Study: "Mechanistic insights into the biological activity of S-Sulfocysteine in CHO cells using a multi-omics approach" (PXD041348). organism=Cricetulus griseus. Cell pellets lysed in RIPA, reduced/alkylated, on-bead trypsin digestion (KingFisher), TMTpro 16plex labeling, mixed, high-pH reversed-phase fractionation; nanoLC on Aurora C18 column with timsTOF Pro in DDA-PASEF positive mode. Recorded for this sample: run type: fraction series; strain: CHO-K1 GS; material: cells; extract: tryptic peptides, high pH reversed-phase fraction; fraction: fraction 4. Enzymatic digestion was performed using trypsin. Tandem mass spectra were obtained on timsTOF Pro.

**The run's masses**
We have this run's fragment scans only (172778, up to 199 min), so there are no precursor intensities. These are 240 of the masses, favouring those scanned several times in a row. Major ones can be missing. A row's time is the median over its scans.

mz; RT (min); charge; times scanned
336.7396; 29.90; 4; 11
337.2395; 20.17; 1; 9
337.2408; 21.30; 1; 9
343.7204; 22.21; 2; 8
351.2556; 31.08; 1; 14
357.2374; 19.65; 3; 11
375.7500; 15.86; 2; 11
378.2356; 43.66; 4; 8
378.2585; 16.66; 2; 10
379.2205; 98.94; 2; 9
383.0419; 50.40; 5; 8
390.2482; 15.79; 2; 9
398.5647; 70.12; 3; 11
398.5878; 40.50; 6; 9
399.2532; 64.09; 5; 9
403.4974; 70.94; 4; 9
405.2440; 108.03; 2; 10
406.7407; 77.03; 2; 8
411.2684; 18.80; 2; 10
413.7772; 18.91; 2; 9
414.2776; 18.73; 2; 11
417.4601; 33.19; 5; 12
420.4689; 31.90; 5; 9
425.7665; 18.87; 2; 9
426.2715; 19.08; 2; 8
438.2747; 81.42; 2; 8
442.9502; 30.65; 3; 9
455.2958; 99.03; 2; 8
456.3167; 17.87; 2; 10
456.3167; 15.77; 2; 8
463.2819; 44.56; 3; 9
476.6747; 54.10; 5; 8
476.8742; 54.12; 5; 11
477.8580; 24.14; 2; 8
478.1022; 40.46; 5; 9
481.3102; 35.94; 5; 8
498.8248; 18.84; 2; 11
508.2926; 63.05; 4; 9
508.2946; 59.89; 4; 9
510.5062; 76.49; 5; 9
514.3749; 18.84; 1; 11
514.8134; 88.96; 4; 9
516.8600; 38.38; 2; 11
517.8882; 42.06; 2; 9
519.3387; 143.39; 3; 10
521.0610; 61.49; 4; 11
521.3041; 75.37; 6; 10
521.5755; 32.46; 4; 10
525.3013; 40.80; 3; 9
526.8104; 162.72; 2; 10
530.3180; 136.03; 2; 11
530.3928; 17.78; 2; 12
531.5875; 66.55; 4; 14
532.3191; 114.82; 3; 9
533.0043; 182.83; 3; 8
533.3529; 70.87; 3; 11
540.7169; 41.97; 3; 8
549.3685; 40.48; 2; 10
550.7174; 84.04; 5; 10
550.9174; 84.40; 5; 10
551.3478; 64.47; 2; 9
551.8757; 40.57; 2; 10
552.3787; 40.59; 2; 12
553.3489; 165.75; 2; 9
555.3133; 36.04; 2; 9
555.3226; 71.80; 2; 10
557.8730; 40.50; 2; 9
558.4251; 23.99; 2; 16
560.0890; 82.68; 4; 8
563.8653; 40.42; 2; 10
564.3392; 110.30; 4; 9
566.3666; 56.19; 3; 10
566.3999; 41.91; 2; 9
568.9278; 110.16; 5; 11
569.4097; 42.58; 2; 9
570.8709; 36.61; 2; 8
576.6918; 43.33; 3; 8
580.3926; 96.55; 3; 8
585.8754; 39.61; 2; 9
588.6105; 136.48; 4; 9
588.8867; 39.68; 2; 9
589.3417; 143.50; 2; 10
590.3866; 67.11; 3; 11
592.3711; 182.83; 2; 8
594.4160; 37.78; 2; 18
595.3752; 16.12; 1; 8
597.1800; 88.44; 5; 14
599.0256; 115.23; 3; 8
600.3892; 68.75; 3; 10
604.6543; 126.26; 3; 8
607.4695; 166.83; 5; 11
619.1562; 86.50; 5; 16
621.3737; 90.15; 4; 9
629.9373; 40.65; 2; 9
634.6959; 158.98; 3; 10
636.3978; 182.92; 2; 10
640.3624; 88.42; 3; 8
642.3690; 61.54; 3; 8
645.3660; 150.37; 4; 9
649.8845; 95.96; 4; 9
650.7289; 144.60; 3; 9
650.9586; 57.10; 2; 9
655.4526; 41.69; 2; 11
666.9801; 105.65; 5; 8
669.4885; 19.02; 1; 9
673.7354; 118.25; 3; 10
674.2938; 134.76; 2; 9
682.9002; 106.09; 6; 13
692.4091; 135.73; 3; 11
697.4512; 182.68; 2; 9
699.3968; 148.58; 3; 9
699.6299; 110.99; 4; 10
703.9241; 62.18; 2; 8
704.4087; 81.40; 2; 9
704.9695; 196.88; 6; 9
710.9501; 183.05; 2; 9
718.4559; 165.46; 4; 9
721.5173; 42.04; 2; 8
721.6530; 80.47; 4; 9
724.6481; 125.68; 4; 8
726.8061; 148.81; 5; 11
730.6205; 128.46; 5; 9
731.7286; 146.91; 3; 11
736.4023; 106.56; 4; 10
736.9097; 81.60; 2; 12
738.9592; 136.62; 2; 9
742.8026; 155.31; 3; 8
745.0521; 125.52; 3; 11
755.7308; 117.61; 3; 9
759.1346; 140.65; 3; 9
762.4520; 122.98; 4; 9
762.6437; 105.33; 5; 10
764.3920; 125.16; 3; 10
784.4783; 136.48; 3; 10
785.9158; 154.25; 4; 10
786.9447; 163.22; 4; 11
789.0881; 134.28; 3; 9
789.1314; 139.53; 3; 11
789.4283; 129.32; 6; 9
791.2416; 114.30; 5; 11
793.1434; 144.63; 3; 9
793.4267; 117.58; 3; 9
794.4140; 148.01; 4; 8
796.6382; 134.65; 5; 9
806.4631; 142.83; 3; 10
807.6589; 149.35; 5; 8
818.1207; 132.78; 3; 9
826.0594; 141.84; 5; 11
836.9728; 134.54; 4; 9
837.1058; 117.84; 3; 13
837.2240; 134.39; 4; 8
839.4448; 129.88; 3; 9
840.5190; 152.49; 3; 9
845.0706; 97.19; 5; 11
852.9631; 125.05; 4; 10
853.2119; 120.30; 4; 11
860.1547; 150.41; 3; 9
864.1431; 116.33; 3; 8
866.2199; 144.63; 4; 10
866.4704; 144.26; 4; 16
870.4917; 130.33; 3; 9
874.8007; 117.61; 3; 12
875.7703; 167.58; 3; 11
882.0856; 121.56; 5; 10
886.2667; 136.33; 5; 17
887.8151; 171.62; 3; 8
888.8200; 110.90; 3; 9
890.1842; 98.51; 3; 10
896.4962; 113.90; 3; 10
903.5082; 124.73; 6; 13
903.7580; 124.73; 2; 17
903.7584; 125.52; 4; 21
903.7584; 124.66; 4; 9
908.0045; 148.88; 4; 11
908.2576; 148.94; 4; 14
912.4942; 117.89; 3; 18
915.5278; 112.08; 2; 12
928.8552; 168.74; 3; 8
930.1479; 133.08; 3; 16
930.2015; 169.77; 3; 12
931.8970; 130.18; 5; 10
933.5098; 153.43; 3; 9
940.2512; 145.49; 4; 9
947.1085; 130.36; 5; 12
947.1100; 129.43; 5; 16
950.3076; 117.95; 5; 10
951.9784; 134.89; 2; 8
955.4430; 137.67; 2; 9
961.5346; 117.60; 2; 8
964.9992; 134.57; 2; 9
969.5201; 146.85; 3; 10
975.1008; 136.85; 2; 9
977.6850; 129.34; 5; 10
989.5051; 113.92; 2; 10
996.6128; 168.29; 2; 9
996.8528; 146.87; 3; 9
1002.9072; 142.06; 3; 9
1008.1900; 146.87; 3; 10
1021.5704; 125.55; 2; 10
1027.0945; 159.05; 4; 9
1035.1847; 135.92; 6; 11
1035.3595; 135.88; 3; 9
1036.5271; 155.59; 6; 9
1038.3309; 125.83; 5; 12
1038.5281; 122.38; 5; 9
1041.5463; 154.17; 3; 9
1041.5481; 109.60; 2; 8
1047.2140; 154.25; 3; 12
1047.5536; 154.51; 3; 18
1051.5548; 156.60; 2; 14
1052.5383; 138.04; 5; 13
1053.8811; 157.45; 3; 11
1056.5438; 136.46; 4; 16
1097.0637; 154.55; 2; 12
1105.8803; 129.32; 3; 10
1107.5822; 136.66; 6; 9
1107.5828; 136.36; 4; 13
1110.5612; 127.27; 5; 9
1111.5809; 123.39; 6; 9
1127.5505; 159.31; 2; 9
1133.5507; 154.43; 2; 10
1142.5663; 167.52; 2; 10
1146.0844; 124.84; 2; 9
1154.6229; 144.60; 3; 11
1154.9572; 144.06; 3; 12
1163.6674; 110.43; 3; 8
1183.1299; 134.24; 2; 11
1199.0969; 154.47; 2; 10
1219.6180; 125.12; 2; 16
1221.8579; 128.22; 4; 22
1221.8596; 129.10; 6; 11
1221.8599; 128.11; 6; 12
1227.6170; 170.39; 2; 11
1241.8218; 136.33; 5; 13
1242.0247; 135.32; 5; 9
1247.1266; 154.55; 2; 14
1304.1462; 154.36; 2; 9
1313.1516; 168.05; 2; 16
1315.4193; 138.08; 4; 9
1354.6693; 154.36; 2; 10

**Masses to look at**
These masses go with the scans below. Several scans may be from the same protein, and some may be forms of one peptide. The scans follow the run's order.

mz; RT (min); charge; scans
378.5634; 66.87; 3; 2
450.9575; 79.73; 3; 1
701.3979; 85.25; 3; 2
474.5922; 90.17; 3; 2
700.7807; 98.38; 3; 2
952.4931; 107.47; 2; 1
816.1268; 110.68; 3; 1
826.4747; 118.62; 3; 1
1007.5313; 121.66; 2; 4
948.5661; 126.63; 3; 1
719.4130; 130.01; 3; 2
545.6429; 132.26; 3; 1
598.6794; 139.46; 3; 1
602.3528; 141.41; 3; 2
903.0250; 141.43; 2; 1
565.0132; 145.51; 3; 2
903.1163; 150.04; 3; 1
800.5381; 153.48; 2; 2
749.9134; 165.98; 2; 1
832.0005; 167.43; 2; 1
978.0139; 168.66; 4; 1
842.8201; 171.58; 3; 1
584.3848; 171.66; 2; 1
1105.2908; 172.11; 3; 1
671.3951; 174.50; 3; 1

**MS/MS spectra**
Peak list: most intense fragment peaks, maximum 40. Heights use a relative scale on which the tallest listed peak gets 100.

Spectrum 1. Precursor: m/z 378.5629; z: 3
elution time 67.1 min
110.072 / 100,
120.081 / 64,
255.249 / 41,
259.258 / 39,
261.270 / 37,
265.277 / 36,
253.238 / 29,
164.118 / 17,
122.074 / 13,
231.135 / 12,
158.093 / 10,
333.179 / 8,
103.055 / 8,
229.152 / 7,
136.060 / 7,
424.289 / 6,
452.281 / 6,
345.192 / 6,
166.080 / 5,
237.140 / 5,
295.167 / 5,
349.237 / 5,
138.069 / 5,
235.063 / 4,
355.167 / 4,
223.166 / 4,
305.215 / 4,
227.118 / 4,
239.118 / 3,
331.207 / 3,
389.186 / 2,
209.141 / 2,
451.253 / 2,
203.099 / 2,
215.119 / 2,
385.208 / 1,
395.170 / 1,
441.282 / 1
Sequences that fit:
1. (tmtpro)-FLTHVGR (70%)
From: HIRA-interacting protein 3 (Hirip3, G3I4I2), if the peptide is right
Labelled peaks:
331.21 → y3
452.28 → b1
158.09 → y1-NH3
424.29 → a1
110.07 → Imm-H
120.08 → Imm-F
305.22 → tag ion

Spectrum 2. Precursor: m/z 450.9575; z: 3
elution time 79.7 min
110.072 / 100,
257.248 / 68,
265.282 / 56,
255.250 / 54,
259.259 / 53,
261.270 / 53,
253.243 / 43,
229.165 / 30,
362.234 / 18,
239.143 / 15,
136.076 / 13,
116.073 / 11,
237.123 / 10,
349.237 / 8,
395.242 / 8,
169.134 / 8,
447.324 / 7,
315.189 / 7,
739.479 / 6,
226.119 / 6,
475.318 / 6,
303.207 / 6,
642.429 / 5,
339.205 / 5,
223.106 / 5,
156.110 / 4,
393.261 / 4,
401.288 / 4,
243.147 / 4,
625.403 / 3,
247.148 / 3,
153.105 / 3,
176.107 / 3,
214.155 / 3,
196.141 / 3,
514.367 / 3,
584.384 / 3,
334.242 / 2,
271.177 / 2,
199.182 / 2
Sequences that fit:
1. (tmtpro)-GLHPQIIIR (80%)
From: T-complex protein 1 subunit eta (Cct7, A0A8C2LPX1), if the peptide is right
Labelled peaks:
401.29 → y3
514.37 → y4
642.43 → y5
739.48 → y6
362.23 → b1
475.32 → b2
271.18 → y2-NH3
625.40 → y5-NH3
334.24 → a1
447.32 → a2
584.38 → a3
110.07 → Imm-H

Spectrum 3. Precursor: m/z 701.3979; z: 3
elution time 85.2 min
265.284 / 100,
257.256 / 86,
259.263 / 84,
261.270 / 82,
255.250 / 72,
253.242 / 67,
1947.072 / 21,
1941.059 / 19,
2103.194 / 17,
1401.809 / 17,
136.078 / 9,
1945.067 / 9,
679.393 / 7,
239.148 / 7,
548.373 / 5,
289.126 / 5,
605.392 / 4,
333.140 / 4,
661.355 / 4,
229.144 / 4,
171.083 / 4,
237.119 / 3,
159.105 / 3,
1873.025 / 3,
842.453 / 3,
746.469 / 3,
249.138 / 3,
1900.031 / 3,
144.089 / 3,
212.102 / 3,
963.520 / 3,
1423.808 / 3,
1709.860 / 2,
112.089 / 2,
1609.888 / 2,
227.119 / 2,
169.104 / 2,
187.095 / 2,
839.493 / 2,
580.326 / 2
Sequences that fit:
1. (tmtpro)-STSVYPNFRPTPK(tmtpro) (90%)
From: NADH dehydrogenase [ubiquinone] 1 beta subcomplex subunit 4 (Ndufb4, G3HAI5)
Labelled peaks:
548.37 → y2
746.47 → y4
1423.81 → y9
1609.89 → y11
580.33 → b3
679.39 → b4
842.45 → b5
136.08 → Imm-Y

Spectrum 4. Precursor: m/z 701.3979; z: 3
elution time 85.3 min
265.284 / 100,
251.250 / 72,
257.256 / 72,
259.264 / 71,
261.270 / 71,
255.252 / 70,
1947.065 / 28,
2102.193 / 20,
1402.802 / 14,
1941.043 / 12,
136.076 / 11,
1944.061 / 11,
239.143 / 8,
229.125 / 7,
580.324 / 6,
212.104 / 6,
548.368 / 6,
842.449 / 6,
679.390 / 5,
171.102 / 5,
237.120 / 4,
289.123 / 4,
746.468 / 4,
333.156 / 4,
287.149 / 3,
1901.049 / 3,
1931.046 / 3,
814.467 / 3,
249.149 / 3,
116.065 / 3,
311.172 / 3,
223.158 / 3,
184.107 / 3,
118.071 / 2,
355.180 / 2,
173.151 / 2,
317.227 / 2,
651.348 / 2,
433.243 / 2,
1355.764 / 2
The same precursor as scan 3 and at about the same time. Recurring here: scan 3's b3, b4, b5, y2 and y4.
Sequences that fit:
1. (tmtpro)-STSVYPNFRPTPK(tmtpro) (90%)
From: NADH dehydrogenase [ubiquinone] 1 beta subcomplex subunit 4 (Ndufb4, G3HAI5)
Labelled peaks:
548.37 → y2
746.47 → y4
580.32 → b3
679.39 → b4
842.45 → b5
136.08 → Imm-Y

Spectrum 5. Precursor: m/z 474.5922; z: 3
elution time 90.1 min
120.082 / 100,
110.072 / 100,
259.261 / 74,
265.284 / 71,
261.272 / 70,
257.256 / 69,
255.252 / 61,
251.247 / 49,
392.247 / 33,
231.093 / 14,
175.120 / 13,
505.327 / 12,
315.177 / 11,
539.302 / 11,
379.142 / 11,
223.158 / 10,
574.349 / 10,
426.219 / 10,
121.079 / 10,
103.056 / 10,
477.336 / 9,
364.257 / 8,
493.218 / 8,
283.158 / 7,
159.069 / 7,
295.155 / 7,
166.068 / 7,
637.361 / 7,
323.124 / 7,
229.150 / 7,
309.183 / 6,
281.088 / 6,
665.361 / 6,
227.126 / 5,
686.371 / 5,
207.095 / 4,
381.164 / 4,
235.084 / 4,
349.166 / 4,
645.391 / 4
Sequences that fit:
1. (tmtpro)-SLC(cam)AFLNHR (90%)
From: LOW QUALITY PROTEIN: mitochondrial import receptor subunit TOM40 homolog isoform X2 (Tomm40, A0A9J7H8C6)
Labelled peaks:
175.12 → y1
426.22 → y3
539.30 → y4
686.37 → y5
392.25 → b1
505.33 → b2
665.36 → b3
295.16 → y2-NH3
364.26 → a1
477.34 → a2
637.36 → a3
379.14 → internal-C(cam)AF
110.07 → Imm-H
120.08 → Imm-F

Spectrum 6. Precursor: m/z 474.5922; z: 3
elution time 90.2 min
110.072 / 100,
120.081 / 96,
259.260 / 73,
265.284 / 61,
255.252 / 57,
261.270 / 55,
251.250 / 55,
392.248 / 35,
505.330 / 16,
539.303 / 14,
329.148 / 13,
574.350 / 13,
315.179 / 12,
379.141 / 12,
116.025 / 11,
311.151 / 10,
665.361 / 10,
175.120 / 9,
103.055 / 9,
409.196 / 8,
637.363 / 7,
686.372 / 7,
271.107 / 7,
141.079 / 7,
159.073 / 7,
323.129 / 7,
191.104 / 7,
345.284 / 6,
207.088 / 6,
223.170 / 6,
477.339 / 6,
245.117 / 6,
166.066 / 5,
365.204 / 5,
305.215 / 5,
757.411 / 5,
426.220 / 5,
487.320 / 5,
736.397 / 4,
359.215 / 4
Same precursor as scan 5 and at about the same time. The peaks in common include scan 5's b1, b2, b3, y1, y3, y4 and y5.
Sequences that fit:
1. (tmtpro)-SLC(cam)AFLNHR (99%)
From: LOW QUALITY PROTEIN: mitochondrial import receptor subunit TOM40 homolog isoform X2 (Tomm40, A0A9J7H8C6)
Labelled peaks:
175.12 → y1
426.22 → y3
539.30 → y4
686.37 → y5
757.41 → y6
392.25 → b1
505.33 → b2
665.36 → b3
736.40 → b4
409.20 → y3-NH3
487.32 → b2-H2O
477.34 → a2
637.36 → a3
379.14 → internal-C(cam)AF
110.07 → Imm-H
120.08 → Imm-F
305.22 → tag ion

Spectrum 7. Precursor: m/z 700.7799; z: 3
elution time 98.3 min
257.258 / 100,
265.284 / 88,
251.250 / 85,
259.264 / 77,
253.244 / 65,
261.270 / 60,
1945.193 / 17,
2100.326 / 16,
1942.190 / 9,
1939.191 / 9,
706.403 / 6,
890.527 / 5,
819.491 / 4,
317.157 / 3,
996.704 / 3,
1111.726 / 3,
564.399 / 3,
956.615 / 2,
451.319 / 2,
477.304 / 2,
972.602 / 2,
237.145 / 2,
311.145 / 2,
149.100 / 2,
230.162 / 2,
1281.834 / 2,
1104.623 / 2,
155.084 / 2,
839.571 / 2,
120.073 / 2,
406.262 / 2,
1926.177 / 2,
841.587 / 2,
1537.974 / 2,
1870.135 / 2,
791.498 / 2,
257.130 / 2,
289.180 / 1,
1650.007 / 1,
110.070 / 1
Sequences that fit:
1. (tmtpro)-TATQLAVDK(tmtpro)IK(tmtpro) (90%)
From: T-complex protein 1 subunit eta (Cct7, A0A8C2LPX1)
Labelled peaks:
451.32 → y1
564.40 → y2
996.70 → y3
1111.73 → y4
1281.83 → y6
406.26 → b1
477.30 → b2
706.40 → b4
819.49 → b5
890.53 → b6
1104.62 → b8
1650.01 → b10
791.50 → a5
2100.33 → precursor

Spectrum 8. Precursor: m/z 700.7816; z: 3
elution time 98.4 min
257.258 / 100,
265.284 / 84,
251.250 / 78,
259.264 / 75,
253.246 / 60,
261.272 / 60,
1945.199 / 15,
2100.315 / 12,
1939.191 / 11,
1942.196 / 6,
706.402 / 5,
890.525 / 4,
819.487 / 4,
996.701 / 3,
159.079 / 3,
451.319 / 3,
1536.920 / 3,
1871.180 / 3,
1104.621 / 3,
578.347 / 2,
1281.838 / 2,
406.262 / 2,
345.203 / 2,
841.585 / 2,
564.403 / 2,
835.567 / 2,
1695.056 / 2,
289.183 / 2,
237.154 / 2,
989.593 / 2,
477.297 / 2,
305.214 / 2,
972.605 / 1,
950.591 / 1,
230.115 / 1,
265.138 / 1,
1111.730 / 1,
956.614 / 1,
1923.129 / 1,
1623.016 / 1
Same precursor as scan 7 and at about the same time. The peaks in common include that scan's b5, b6, b8, y1, y2, y3, y4 and y6.
Sequences that fit:
1. (tmtpro)-TATQLAVDK(tmtpro)IK(tmtpro) (90%)
From: T-complex protein 1 subunit eta (Cct7, A0A8C2LPX1)
Labelled peaks:
451.32 → y1
564.40 → y2
996.70 → y3
1111.73 → y4
1281.84 → y6
1695.06 → y10
406.26 → b1
477.30 → b2
578.35 → b3
706.40 → b4
819.49 → b5
890.53 → b6
989.59 → b7
1104.62 → b8
1536.92 → b9
2100.32 → precursor
305.21 → tag ion

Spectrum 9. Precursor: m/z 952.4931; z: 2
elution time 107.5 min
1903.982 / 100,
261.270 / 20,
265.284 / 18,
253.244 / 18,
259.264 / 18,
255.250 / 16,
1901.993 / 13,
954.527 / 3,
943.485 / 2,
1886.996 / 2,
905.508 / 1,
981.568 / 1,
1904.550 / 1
Sequences that fit:
1. (tmtpro)-WSSNGYFYSGK(tmtpro) (60%)
From: TP53-binding protein 1 (Tp53bp1, A0A9J7G6Z8), if the peptide is right
Labelled peaks:
905.51 → y5
943.49 → precursor-H2O++
1903.98 → precursor

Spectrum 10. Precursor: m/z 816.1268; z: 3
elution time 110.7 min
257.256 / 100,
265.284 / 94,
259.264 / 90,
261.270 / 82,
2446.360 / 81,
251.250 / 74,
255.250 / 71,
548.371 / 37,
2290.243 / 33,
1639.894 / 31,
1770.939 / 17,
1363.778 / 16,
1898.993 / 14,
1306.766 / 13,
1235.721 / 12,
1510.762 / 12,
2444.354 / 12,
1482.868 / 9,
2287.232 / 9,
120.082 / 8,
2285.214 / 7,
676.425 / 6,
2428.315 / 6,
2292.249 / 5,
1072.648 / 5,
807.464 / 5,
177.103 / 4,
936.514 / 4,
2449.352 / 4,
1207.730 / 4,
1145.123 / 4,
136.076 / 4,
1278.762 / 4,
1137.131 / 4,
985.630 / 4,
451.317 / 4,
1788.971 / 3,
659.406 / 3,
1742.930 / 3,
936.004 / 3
Sequences that fit:
1. (tmtpro)-K(tmtpro)TFSYAGFEMQPK(tmtpro) (99%)
From: T-complex protein 1 subunit eta (Cct7, A0A8C2LPX1)
Labelled peaks:
451.32 → y1
548.37 → y2
676.43 → y3
807.46 → y4
936.51 → y5
985.63 → b3
1072.65 → b4
1235.72 → b5
1306.77 → b6
1363.78 → b7
1639.89 → b9
1770.94 → b10
1898.99 → b11
659.41 → y3-NH3
1207.73 → a5
1278.76 → a6
1742.93 → a10
2446.36 → precursor
120.08 → Imm-F
136.08 → Imm-Y

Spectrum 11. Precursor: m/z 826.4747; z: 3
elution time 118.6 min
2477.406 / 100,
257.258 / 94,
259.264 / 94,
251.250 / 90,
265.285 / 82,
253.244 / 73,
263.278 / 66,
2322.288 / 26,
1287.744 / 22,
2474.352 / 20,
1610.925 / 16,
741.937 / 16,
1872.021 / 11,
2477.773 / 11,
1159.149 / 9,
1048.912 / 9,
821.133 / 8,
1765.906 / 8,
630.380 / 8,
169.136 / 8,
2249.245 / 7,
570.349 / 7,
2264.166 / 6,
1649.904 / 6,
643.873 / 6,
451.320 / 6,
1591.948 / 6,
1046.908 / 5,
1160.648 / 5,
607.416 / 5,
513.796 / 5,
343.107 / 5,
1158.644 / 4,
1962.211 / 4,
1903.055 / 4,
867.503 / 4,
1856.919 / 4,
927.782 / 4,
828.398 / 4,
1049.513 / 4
Sequences that fit:
1. (tmtpro)-C(cam)K(tmtpro)ELFPVQMEGVK(tmtpro) (90%)
From: LOW QUALITY PROTEIN: mitochondrial import receptor subunit TOM40 homolog isoform X2 (Tomm40, A0A9J7H8C6)
Labelled peaks:
451.32 → y1
607.42 → y3
867.50 → y5
513.80 → b3++
570.35 → b4++
643.87 → b5++
741.94 → b7++
1610.93 → b8
2477.41 → precursor

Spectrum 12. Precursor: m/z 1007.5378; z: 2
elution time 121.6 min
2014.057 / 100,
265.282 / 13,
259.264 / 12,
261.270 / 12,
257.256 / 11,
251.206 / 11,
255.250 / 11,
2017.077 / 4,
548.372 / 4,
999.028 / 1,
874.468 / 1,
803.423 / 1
Against scan 10, this peptide measures about 432.30 Da lighter. Shared peaks include that scan's y2. Shifted by that mass: scan 10's b5 to 803.42 (b4 here), b6 to 874.47 (b5 here).
Sequences that fit:
1. (tmtpro)-TFSYAGFEMQPK(tmtpro) (90%)
From: T-complex protein 1 subunit eta (Cct7, A0A8C2LPX1)
Labelled peaks:
548.37 → y2
803.42 → b4
874.47 → b5
999.03 → precursor-NH3++
2014.06 → precursor

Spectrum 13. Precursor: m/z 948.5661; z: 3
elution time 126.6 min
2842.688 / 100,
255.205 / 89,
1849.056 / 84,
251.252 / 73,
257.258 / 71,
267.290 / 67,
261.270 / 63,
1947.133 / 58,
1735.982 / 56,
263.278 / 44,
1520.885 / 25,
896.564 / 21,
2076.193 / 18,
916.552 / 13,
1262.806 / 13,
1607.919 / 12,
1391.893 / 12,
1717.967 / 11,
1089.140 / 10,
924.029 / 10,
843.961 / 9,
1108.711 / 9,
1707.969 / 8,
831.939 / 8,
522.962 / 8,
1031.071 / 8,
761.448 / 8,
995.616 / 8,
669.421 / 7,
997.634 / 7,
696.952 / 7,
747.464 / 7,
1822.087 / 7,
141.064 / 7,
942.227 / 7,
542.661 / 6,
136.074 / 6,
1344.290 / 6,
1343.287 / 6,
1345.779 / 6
Sequences that fit:
1. (tmtpro)-K(tmtpro)VQGGALEESQLVAGVAFK(tmtpro) (90%)
From: T-complex protein 1 subunit eta (Cct7, A0A8C2LPX1)
Labelled peaks:
669.42 → y3
896.56 → y6
995.62 → y7
1108.71 → y8
1262.81 → b7
1520.89 → b9
1607.92 → b10
1735.98 → b11
1849.06 → b12
2076.19 → b15
1717.97 → b11-H2O

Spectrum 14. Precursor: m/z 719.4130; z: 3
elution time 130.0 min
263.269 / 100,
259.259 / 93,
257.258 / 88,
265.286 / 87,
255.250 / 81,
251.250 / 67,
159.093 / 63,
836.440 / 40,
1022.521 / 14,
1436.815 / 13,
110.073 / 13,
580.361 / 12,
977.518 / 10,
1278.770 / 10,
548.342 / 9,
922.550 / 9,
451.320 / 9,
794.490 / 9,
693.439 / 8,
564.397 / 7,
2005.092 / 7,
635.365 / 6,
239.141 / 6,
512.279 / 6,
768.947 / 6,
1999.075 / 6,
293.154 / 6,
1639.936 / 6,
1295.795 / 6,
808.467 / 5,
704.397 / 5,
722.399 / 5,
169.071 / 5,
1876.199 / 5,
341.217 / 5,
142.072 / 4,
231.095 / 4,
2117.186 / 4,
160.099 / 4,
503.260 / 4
Sequences that fit:
1. (tmtpro)-GSVSSNWIVGATLEK(tmtpro) (99%)
From: LOW QUALITY PROTEIN: mitochondrial import receptor subunit TOM40 homolog isoform X2 (Tomm40, A0A9J7H8C6)
Labelled peaks:
451.32 → y1
580.36 → y2
693.44 → y3
794.49 → y4
922.55 → y6
548.34 → b3
635.37 → b4
722.40 → b5
836.44 → b6
1022.52 → b7
704.40 → b5-H2O
341.22 → internal-IVGA
159.09 → Imm-W

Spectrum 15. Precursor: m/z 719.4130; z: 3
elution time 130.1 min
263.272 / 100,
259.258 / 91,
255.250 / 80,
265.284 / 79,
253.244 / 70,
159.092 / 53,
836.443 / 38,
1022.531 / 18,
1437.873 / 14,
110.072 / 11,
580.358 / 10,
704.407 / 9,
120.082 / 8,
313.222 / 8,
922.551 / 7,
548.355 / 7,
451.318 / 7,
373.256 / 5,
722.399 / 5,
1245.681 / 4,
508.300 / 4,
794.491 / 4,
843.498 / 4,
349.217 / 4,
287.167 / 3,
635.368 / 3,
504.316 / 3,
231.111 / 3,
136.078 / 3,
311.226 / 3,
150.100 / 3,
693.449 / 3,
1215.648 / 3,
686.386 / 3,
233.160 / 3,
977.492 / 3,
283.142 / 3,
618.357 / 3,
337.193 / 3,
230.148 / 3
The same precursor as scan 14 and at about the same time. Shared peaks include that scan's b5, b6, b7, y1, y2, y3, y4 and y6.
Sequences that fit:
1. (tmtpro)-GSVSSNWIVGATLEK(tmtpro) (99%)
From: LOW QUALITY PROTEIN: mitochondrial import receptor subunit TOM40 homolog isoform X2 (Tomm40, A0A9J7H8C6)
Labelled peaks:
451.32 → y1
580.36 → y2
693.45 → y3
794.49 → y4
922.55 → y6
635.37 → b4
722.40 → b5
836.44 → b6
1022.53 → b7
159.09 → Imm-W

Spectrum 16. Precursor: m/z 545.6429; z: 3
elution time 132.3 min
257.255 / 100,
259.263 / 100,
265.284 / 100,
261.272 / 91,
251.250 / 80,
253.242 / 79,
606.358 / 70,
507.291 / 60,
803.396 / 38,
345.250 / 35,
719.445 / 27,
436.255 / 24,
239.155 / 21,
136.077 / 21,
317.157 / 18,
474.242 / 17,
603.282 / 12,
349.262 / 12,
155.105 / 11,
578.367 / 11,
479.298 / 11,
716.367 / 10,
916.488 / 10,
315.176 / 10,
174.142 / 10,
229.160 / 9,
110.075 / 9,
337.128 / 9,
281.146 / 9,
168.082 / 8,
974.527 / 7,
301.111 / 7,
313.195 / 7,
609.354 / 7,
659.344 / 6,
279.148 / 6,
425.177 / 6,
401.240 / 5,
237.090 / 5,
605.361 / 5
Sequences that fit:
1. (tmtpro)-MAVILSLEQGNR (99%)
From: TP53-binding protein 1 (Tp53bp1, A0A9J7G6Z8)
Labelled peaks:
474.24 → y4
603.28 → y5
716.37 → y6
803.40 → y7
916.49 → y8
436.26 → b1
507.29 → b2
606.36 → b3
719.45 → b4
479.30 → a2
578.37 → a3

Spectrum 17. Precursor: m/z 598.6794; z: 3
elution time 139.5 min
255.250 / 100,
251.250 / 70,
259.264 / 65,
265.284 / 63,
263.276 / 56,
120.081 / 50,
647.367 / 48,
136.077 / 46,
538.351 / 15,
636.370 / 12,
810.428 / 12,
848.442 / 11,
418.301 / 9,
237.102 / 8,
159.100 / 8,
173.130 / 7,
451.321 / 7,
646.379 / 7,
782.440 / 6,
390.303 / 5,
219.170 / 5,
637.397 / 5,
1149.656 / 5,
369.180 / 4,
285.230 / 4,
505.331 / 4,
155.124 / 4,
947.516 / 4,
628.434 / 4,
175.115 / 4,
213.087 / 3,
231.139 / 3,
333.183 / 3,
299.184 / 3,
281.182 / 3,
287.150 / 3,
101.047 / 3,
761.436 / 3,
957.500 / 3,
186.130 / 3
Sequences that fit:
1. (tmtpro)-INDYFSLVSK(tmtpro) (99%)
From: FAM111A (A0A8C2MV55)
Labelled peaks:
451.32 → y1
538.35 → y2
418.30 → b1
647.37 → b3
810.43 → b4
957.50 → b5
390.30 → a1
782.44 → a4
120.08 → Imm-F
136.08 → Imm-Y

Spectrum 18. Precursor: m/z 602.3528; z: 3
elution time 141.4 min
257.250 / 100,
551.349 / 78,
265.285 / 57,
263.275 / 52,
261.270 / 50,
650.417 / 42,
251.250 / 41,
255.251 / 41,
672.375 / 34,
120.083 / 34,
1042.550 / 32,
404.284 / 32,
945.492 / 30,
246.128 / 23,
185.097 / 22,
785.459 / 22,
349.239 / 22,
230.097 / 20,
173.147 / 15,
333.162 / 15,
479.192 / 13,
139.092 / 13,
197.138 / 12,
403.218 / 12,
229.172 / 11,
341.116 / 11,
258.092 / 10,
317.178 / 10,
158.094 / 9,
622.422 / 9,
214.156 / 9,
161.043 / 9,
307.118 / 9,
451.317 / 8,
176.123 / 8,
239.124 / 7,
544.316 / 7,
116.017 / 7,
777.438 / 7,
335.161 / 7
Sequences that fit:
1. (tmtpro)-VFVLPC(cam)IQQIQR (99%)
From: Flotillin (Flot1, A0A8C2MQG0)
Labelled peaks:
544.32 → y4
672.38 → y5
785.46 → y6
945.49 → y7
1042.55 → y8
404.28 → b1
551.35 → b2
650.42 → b3
158.09 → y1-NH3
622.42 → a3
120.08 → Imm-F

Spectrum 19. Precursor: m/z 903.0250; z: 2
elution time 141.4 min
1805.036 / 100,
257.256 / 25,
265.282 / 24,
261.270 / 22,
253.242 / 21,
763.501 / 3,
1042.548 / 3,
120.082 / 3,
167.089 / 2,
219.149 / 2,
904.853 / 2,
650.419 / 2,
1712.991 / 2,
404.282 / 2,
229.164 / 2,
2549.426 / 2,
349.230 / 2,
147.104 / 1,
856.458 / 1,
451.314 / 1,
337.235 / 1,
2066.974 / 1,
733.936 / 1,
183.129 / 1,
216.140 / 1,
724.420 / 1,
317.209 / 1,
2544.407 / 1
The same neutral mass as scan 18, in a different charge state and at about the same time. The peaks in common include that scan's b1, b3 and y8.
Sequences that fit:
1. (tmtpro)-VFVLPC(cam)IQQIQR (90%)
From: Flotillin (Flot1, A0A8C2MQG0)
Labelled peaks:
1042.55 → y8
404.28 → b1
650.42 → b3
763.50 → b4
1805.04 → precursor
120.08 → Imm-F

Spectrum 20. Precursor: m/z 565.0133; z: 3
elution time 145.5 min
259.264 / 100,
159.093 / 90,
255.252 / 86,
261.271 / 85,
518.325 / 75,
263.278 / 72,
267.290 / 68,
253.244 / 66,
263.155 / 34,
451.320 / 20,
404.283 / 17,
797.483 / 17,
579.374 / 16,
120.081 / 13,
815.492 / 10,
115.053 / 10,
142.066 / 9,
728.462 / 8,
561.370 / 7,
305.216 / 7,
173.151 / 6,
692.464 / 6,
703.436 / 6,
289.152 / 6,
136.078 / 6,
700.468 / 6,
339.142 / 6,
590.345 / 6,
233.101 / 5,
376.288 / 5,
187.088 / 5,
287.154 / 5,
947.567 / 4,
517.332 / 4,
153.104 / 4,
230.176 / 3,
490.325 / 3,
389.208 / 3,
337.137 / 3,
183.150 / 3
Sequences that fit:
1. (tmtpro)-VNPLSWIQK(tmtpro) (99%)
From: Disco interacting protein 2 homolog A (Dip2a, A0A8C2LJM9)
Labelled peaks:
451.32 → y1
579.37 → y2
692.46 → y3
404.28 → b1
518.33 → b2
728.46 → b4
815.49 → b5
561.37 → y2-H2O
947.57 → y5-H2O
797.48 → b5-H2O
376.29 → a1
490.33 → a2
700.47 → a4
159.09 → Imm-W
305.22 → tag ion

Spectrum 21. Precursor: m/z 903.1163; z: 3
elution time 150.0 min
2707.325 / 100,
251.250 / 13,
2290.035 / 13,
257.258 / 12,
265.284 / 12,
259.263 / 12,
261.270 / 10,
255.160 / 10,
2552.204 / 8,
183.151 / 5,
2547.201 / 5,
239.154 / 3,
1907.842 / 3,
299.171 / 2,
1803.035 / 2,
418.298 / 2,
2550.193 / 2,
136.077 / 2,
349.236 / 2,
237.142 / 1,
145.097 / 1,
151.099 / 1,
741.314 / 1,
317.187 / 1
Sequences that fit:
1. (tmtpro)-LPIGDVATQYFADRDMFC(cam)AGR (60%)
From: T-complex protein 1 subunit eta (Cct7, A0A8C2LPX1), if the peptide is right
Labelled peaks:
741.31 → y6
1907.84 → y16
2290.04 → y20
418.30 → b1
2707.33 → precursor
136.08 → Imm-Y

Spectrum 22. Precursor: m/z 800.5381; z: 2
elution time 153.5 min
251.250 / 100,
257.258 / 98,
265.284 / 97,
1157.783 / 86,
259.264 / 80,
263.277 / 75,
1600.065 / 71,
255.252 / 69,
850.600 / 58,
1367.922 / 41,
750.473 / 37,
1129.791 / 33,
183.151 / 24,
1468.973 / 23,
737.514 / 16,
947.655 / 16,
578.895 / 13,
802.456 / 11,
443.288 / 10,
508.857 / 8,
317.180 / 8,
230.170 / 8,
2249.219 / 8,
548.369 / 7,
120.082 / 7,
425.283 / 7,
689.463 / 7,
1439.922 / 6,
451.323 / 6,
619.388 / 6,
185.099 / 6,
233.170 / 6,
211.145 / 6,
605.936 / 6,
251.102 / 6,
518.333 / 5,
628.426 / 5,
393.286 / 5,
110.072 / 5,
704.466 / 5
Sequences that fit:
1. (tmtpro)-K(tmtpro)LPPLPLTL (99%)
From: LOW QUALITY PROTEIN: mitochondrial import receptor subunit TOM40 homolog isoform X2 (Tomm40, A0A9J7H8C6)
Labelled peaks:
443.29 → y4
750.47 → y7
737.51 → b1
850.60 → b2
947.66 → b3
1157.78 → b5
1367.92 → b7
1468.97 → b8
1129.79 → a5
1600.07 → precursor
518.33 → internal-PPLPL

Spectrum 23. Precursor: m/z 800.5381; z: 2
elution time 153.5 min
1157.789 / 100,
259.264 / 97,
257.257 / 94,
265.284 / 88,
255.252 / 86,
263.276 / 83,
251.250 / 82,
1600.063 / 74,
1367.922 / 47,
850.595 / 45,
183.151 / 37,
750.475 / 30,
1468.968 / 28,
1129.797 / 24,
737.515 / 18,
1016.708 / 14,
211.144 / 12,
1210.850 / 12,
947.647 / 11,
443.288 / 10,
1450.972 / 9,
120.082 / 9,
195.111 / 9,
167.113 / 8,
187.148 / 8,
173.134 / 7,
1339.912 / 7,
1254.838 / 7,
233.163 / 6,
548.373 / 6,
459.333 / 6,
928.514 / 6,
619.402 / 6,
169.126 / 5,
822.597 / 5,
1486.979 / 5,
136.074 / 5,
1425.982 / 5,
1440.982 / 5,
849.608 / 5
Same precursor as scan 22 and at about the same time. Shared peaks include scan 22's b1, b2, b3, b5, b7, b8, y4 and y7.
Sequences that fit:
1. (tmtpro)-K(tmtpro)LPPLPLTL (99%)
From: LOW QUALITY PROTEIN: mitochondrial import receptor subunit TOM40 homolog isoform X2 (Tomm40, A0A9J7H8C6)
Labelled peaks:
443.29 → y4
750.48 → y7
737.52 → b1
850.60 → b2
947.65 → b3
1157.79 → b5
1254.84 → b6
1367.92 → b7
1468.97 → b8
619.40 → b6-NH3++
1450.97 → b8-H2O
822.60 → a2
1129.80 → a5
1440.98 → a8
1600.06 → precursor

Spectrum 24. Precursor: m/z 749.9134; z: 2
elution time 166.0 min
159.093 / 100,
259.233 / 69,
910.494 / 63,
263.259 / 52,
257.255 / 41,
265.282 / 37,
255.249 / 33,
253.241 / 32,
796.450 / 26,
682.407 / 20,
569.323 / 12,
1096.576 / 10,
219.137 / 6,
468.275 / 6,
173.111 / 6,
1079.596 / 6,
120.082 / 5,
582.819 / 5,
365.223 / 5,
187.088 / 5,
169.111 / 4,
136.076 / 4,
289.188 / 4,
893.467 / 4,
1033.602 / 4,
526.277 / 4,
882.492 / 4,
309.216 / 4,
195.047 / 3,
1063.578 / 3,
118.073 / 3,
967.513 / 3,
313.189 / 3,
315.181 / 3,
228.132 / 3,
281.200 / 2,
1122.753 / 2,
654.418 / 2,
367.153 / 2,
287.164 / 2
Sequences that fit:
1. (tmtpro)-YTLNNWLATV (99%)
From: LOW QUALITY PROTEIN: mitochondrial import receptor subunit TOM40 homolog isoform X2 (Tomm40, A0A9J7H8C6)
Labelled peaks:
468.28 → b1
569.32 → b2
682.41 → b3
796.45 → b4
910.49 → b5
1096.58 → b6
893.47 → b5-NH3
654.42 → a3
882.49 → a5
228.13 → internal-LN
136.08 → Imm-Y
159.09 → Imm-W

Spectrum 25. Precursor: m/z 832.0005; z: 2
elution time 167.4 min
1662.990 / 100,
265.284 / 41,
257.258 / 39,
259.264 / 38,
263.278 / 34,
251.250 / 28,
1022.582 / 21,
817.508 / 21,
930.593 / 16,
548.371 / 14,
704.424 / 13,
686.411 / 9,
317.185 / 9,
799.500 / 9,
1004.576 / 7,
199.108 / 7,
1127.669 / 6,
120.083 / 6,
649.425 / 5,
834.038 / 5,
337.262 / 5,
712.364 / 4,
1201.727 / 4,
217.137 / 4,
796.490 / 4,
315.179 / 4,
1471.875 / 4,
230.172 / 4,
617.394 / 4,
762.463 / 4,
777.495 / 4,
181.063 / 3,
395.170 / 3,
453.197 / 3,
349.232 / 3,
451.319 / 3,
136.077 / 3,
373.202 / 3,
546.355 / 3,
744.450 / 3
Sequences that fit:
1. (tmtpro)-LLMLLPVGYPSR (60%)
2. (tmtpro)-SSGRVVSLSTPIR (5%)
The fragments do not clearly separate these candidates.
From: Iodotyrosine deiodinase 1 (Iyd, G3GU08), if the peptide is right
Labelled peaks (first sequence):
1662.99 → precursor
136.08 → Imm-Y

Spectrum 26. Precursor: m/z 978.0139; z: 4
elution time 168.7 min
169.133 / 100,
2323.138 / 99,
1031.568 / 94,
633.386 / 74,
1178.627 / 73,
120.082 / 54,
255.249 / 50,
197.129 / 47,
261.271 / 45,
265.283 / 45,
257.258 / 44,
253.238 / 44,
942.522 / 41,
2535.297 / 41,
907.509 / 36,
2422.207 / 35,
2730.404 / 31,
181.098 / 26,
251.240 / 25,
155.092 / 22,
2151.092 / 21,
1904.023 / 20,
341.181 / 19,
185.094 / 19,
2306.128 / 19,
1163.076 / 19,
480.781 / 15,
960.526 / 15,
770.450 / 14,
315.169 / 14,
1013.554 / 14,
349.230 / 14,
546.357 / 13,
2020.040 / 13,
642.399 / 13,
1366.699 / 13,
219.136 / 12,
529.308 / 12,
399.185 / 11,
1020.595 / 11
Sequences that fit:
1. (tmtpro)-QLSPTEAFPVLVGDMDNSGSLNAQIIHQLSPGLR (90%)
From: LOW QUALITY PROTEIN: mitochondrial import receptor subunit TOM40 homolog isoform X2 (Tomm40, A0A9J7H8C6)
Labelled peaks:
529.31 → y5
642.40 → y6
770.45 → y7
907.51 → y8
1020.60 → y9
2020.04 → y19
2151.09 → y20
2323.14 → y22
2422.21 → y23
2535.30 → y24
546.36 → b2
633.39 → b3
960.53 → b6
1031.57 → b7
1178.63 → b8
2306.13 → y22-NH3
942.52 → b6-H2O
1013.55 → b7-H2O
169.13 → internal-PV-CO
197.13 → internal-PV
399.19 → internal-PTEA
120.08 → Imm-F

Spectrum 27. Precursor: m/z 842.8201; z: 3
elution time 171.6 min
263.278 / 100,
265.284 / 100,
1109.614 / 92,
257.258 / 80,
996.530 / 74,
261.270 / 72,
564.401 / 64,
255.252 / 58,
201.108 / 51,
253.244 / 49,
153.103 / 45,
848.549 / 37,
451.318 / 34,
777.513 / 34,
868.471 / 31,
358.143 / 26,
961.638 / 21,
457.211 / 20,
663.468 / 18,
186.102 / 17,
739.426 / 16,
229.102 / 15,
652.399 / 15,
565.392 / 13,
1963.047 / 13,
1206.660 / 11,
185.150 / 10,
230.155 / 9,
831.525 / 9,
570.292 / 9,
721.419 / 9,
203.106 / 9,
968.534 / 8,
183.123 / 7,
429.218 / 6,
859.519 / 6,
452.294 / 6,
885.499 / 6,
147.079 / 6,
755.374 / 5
Sequences that fit:
1. (tmtpro)-FISSEQIPMEVIANVIK(tmtpro) (99%)
From: Iodotyrosine deiodinase 1 (Iyd, G3GU08)
Labelled peaks:
451.32 → y1
564.40 → y2
663.47 → y3
777.51 → y4
848.55 → y5
961.64 → y6
652.40 → b3
739.43 → b4
868.47 → b5
996.53 → b6
1109.61 → b7
1206.66 → b8
1963.05 → b15
831.53 → y5-NH3
721.42 → b4-H2O
968.53 → a6
358.14 → internal-PME
457.21 → internal-PMEV
570.29 → internal-PMEVI

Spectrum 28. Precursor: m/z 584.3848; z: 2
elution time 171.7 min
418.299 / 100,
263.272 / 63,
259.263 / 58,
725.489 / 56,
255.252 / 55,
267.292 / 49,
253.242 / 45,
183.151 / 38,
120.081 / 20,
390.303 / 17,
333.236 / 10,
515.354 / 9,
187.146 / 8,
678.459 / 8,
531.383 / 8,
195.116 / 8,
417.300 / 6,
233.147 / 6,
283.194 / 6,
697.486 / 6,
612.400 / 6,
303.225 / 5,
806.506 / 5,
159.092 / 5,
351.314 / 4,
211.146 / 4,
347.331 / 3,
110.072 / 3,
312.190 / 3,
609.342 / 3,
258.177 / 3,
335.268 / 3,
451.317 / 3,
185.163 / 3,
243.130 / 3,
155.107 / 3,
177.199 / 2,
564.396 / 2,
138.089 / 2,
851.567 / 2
Compared with scan 22, this peptide measures about 432.31 Da lighter. Shifted by that mass: scan 22's b2 to 418.30 (b1 here), b3 to 515.35 (b2 here), b5 to 725.49 (b4 here).
Sequences that fit:
1. (tmtpro)-LPPLPLTL (95%)
From: LOW QUALITY PROTEIN: mitochondrial import receptor subunit TOM40 homolog isoform X2 (Tomm40, A0A9J7H8C6)
Labelled peaks:
233.15 → y2
418.30 → b1
515.35 → b2
612.40 → b3
725.49 → b4
390.30 → a1
312.19 → internal-PLT

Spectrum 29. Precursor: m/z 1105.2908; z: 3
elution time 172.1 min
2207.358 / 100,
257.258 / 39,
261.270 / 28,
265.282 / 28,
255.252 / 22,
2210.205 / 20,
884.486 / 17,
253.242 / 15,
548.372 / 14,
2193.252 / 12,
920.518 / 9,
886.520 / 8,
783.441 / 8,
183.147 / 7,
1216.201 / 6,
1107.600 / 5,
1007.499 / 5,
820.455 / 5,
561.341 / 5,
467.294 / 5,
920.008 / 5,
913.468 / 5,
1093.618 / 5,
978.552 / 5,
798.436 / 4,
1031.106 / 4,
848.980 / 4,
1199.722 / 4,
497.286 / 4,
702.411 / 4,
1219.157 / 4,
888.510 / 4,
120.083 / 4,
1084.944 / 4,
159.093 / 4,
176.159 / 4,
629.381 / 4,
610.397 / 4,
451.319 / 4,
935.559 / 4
Sequences that fit:
1. (tmtpro)-GEPLSVGTSGPPSLLAALQLWGTTQPK(tmtpro) (60%)
From: Disco interacting protein 2 homolog A (Dip2a, A0A8C2LJM9), if the peptide is right
Labelled peaks:
451.32 → y1
548.37 → y2
935.56 → y6
2193.25 → b20
159.09 → Imm-W

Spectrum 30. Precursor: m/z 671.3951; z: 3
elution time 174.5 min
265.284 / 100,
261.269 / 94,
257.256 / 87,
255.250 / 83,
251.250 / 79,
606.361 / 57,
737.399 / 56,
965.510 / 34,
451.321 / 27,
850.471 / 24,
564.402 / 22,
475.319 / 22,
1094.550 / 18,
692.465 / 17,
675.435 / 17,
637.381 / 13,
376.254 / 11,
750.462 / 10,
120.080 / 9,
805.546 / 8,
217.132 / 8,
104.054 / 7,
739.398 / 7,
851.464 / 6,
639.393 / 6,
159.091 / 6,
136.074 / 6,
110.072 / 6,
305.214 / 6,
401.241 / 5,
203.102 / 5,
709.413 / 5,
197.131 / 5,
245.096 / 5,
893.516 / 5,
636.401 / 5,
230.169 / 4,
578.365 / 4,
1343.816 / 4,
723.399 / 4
Sequences that fit:
1. (tmtpro)-AVMMLDELLQLK(tmtpro) (99%)
From: T-complex protein 1 subunit eta (Cct7, A0A8C2LPX1)
Labelled peaks:
451.32 → y1
564.40 → y2
692.47 → y3
805.55 → y4
376.25 → b1
475.32 → b2
606.36 → b3
737.40 → b4
965.51 → b6
1094.55 → b7
675.44 → y3-NH3
578.37 → a3
104.05 → Imm-M
305.21 → tag ion

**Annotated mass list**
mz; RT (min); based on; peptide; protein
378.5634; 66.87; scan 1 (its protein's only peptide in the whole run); (tmtpro)-FLTHVGR (uncertain); Hirip3, if the peptide is right (rests on one peptide)
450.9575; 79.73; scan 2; (tmtpro)-GLHPQIIIR (uncertain); Cct7, if the peptide is right
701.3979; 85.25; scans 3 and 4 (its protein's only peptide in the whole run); (tmtpro)-STSVYPNFRPTPK(tmtpro); Ndufb4 (rests on one peptide)
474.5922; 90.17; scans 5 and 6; (tmtpro)-SLC(cam)AFLNHR; Tomm40
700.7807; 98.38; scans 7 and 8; (tmtpro)-TATQLAVDK(tmtpro)IK(tmtpro); Cct7
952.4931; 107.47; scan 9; (tmtpro)-WSSNGYFYSGK(tmtpro) (uncertain); Tp53bp1, if the peptide is right
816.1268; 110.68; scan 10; (tmtpro)-K(tmtpro)TFSYAGFEMQPK(tmtpro); Cct7
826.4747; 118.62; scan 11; (tmtpro)-C(cam)K(tmtpro)ELFPVQMEGVK(tmtpro); Tomm40
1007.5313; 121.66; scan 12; (tmtpro)-TFSYAGFEMQPK(tmtpro); Cct7
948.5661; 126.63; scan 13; (tmtpro)-K(tmtpro)VQGGALEESQLVAGVAFK(tmtpro); Cct7
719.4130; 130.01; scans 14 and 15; (tmtpro)-GSVSSNWIVGATLEK(tmtpro); Tomm40
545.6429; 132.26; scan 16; (tmtpro)-MAVILSLEQGNR; Tp53bp1
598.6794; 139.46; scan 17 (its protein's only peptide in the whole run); (tmtpro)-INDYFSLVSK(tmtpro); FAM111A (A0A8C2MV55) (rests on one peptide)
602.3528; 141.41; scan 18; (tmtpro)-VFVLPC(cam)IQQIQR; Flot1
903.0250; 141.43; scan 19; (tmtpro)-VFVLPC(cam)IQQIQR; Flot1
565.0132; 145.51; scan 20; (tmtpro)-VNPLSWIQK(tmtpro); Dip2a
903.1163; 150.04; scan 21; (tmtpro)-LPIGDVATQYFADRDMFC(cam)AGR (uncertain); Cct7, if the peptide is right
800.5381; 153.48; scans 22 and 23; (tmtpro)-K(tmtpro)LPPLPLTL; Tomm40
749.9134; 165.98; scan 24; (tmtpro)-YTLNNWLATV; Tomm40
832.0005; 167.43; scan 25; (tmtpro)-LLMLLPVGYPSR (uncertain); Iyd, if the peptide is right
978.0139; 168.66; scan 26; (tmtpro)-QLSPTEAFPVLVGDMDNSGSLNAQIIHQLSPGLR; Tomm40
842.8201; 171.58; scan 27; (tmtpro)-FISSEQIPMEVIANVIK(tmtpro); Iyd
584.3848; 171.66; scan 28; (tmtpro)-LPPLPLTL; Tomm40
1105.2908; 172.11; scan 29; (tmtpro)-GEPLSVGTSGPPSLLAALQLWGTTQPK(tmtpro) (uncertain); Dip2a, if the peptide is right
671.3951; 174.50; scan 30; (tmtpro)-AVMMLDELLQLK(tmtpro); Cct7

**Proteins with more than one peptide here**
- Scans 5, 6, 11, 14, 15, 22, 23, 24, 26 and 28: 7 peptides of LOW QUALITY PROTEIN: mitochondrial import receptor subunit TOM40 homolog isoform X2 (Tomm40, A0A9J7H8C6). These scans cover residues 160-172, 210-243, 324-333 and 386-418 of its 431 residues.
- Scans 7, 8, 10, 12, 13 and 30: 5 peptides of T-complex protein 1 subunit eta (Cct7, A0A8C2LPX1). These scans cover residues 127-137, 182-193 and 199-230 of its 543 residues. Scans 2 and 21 may belong here too.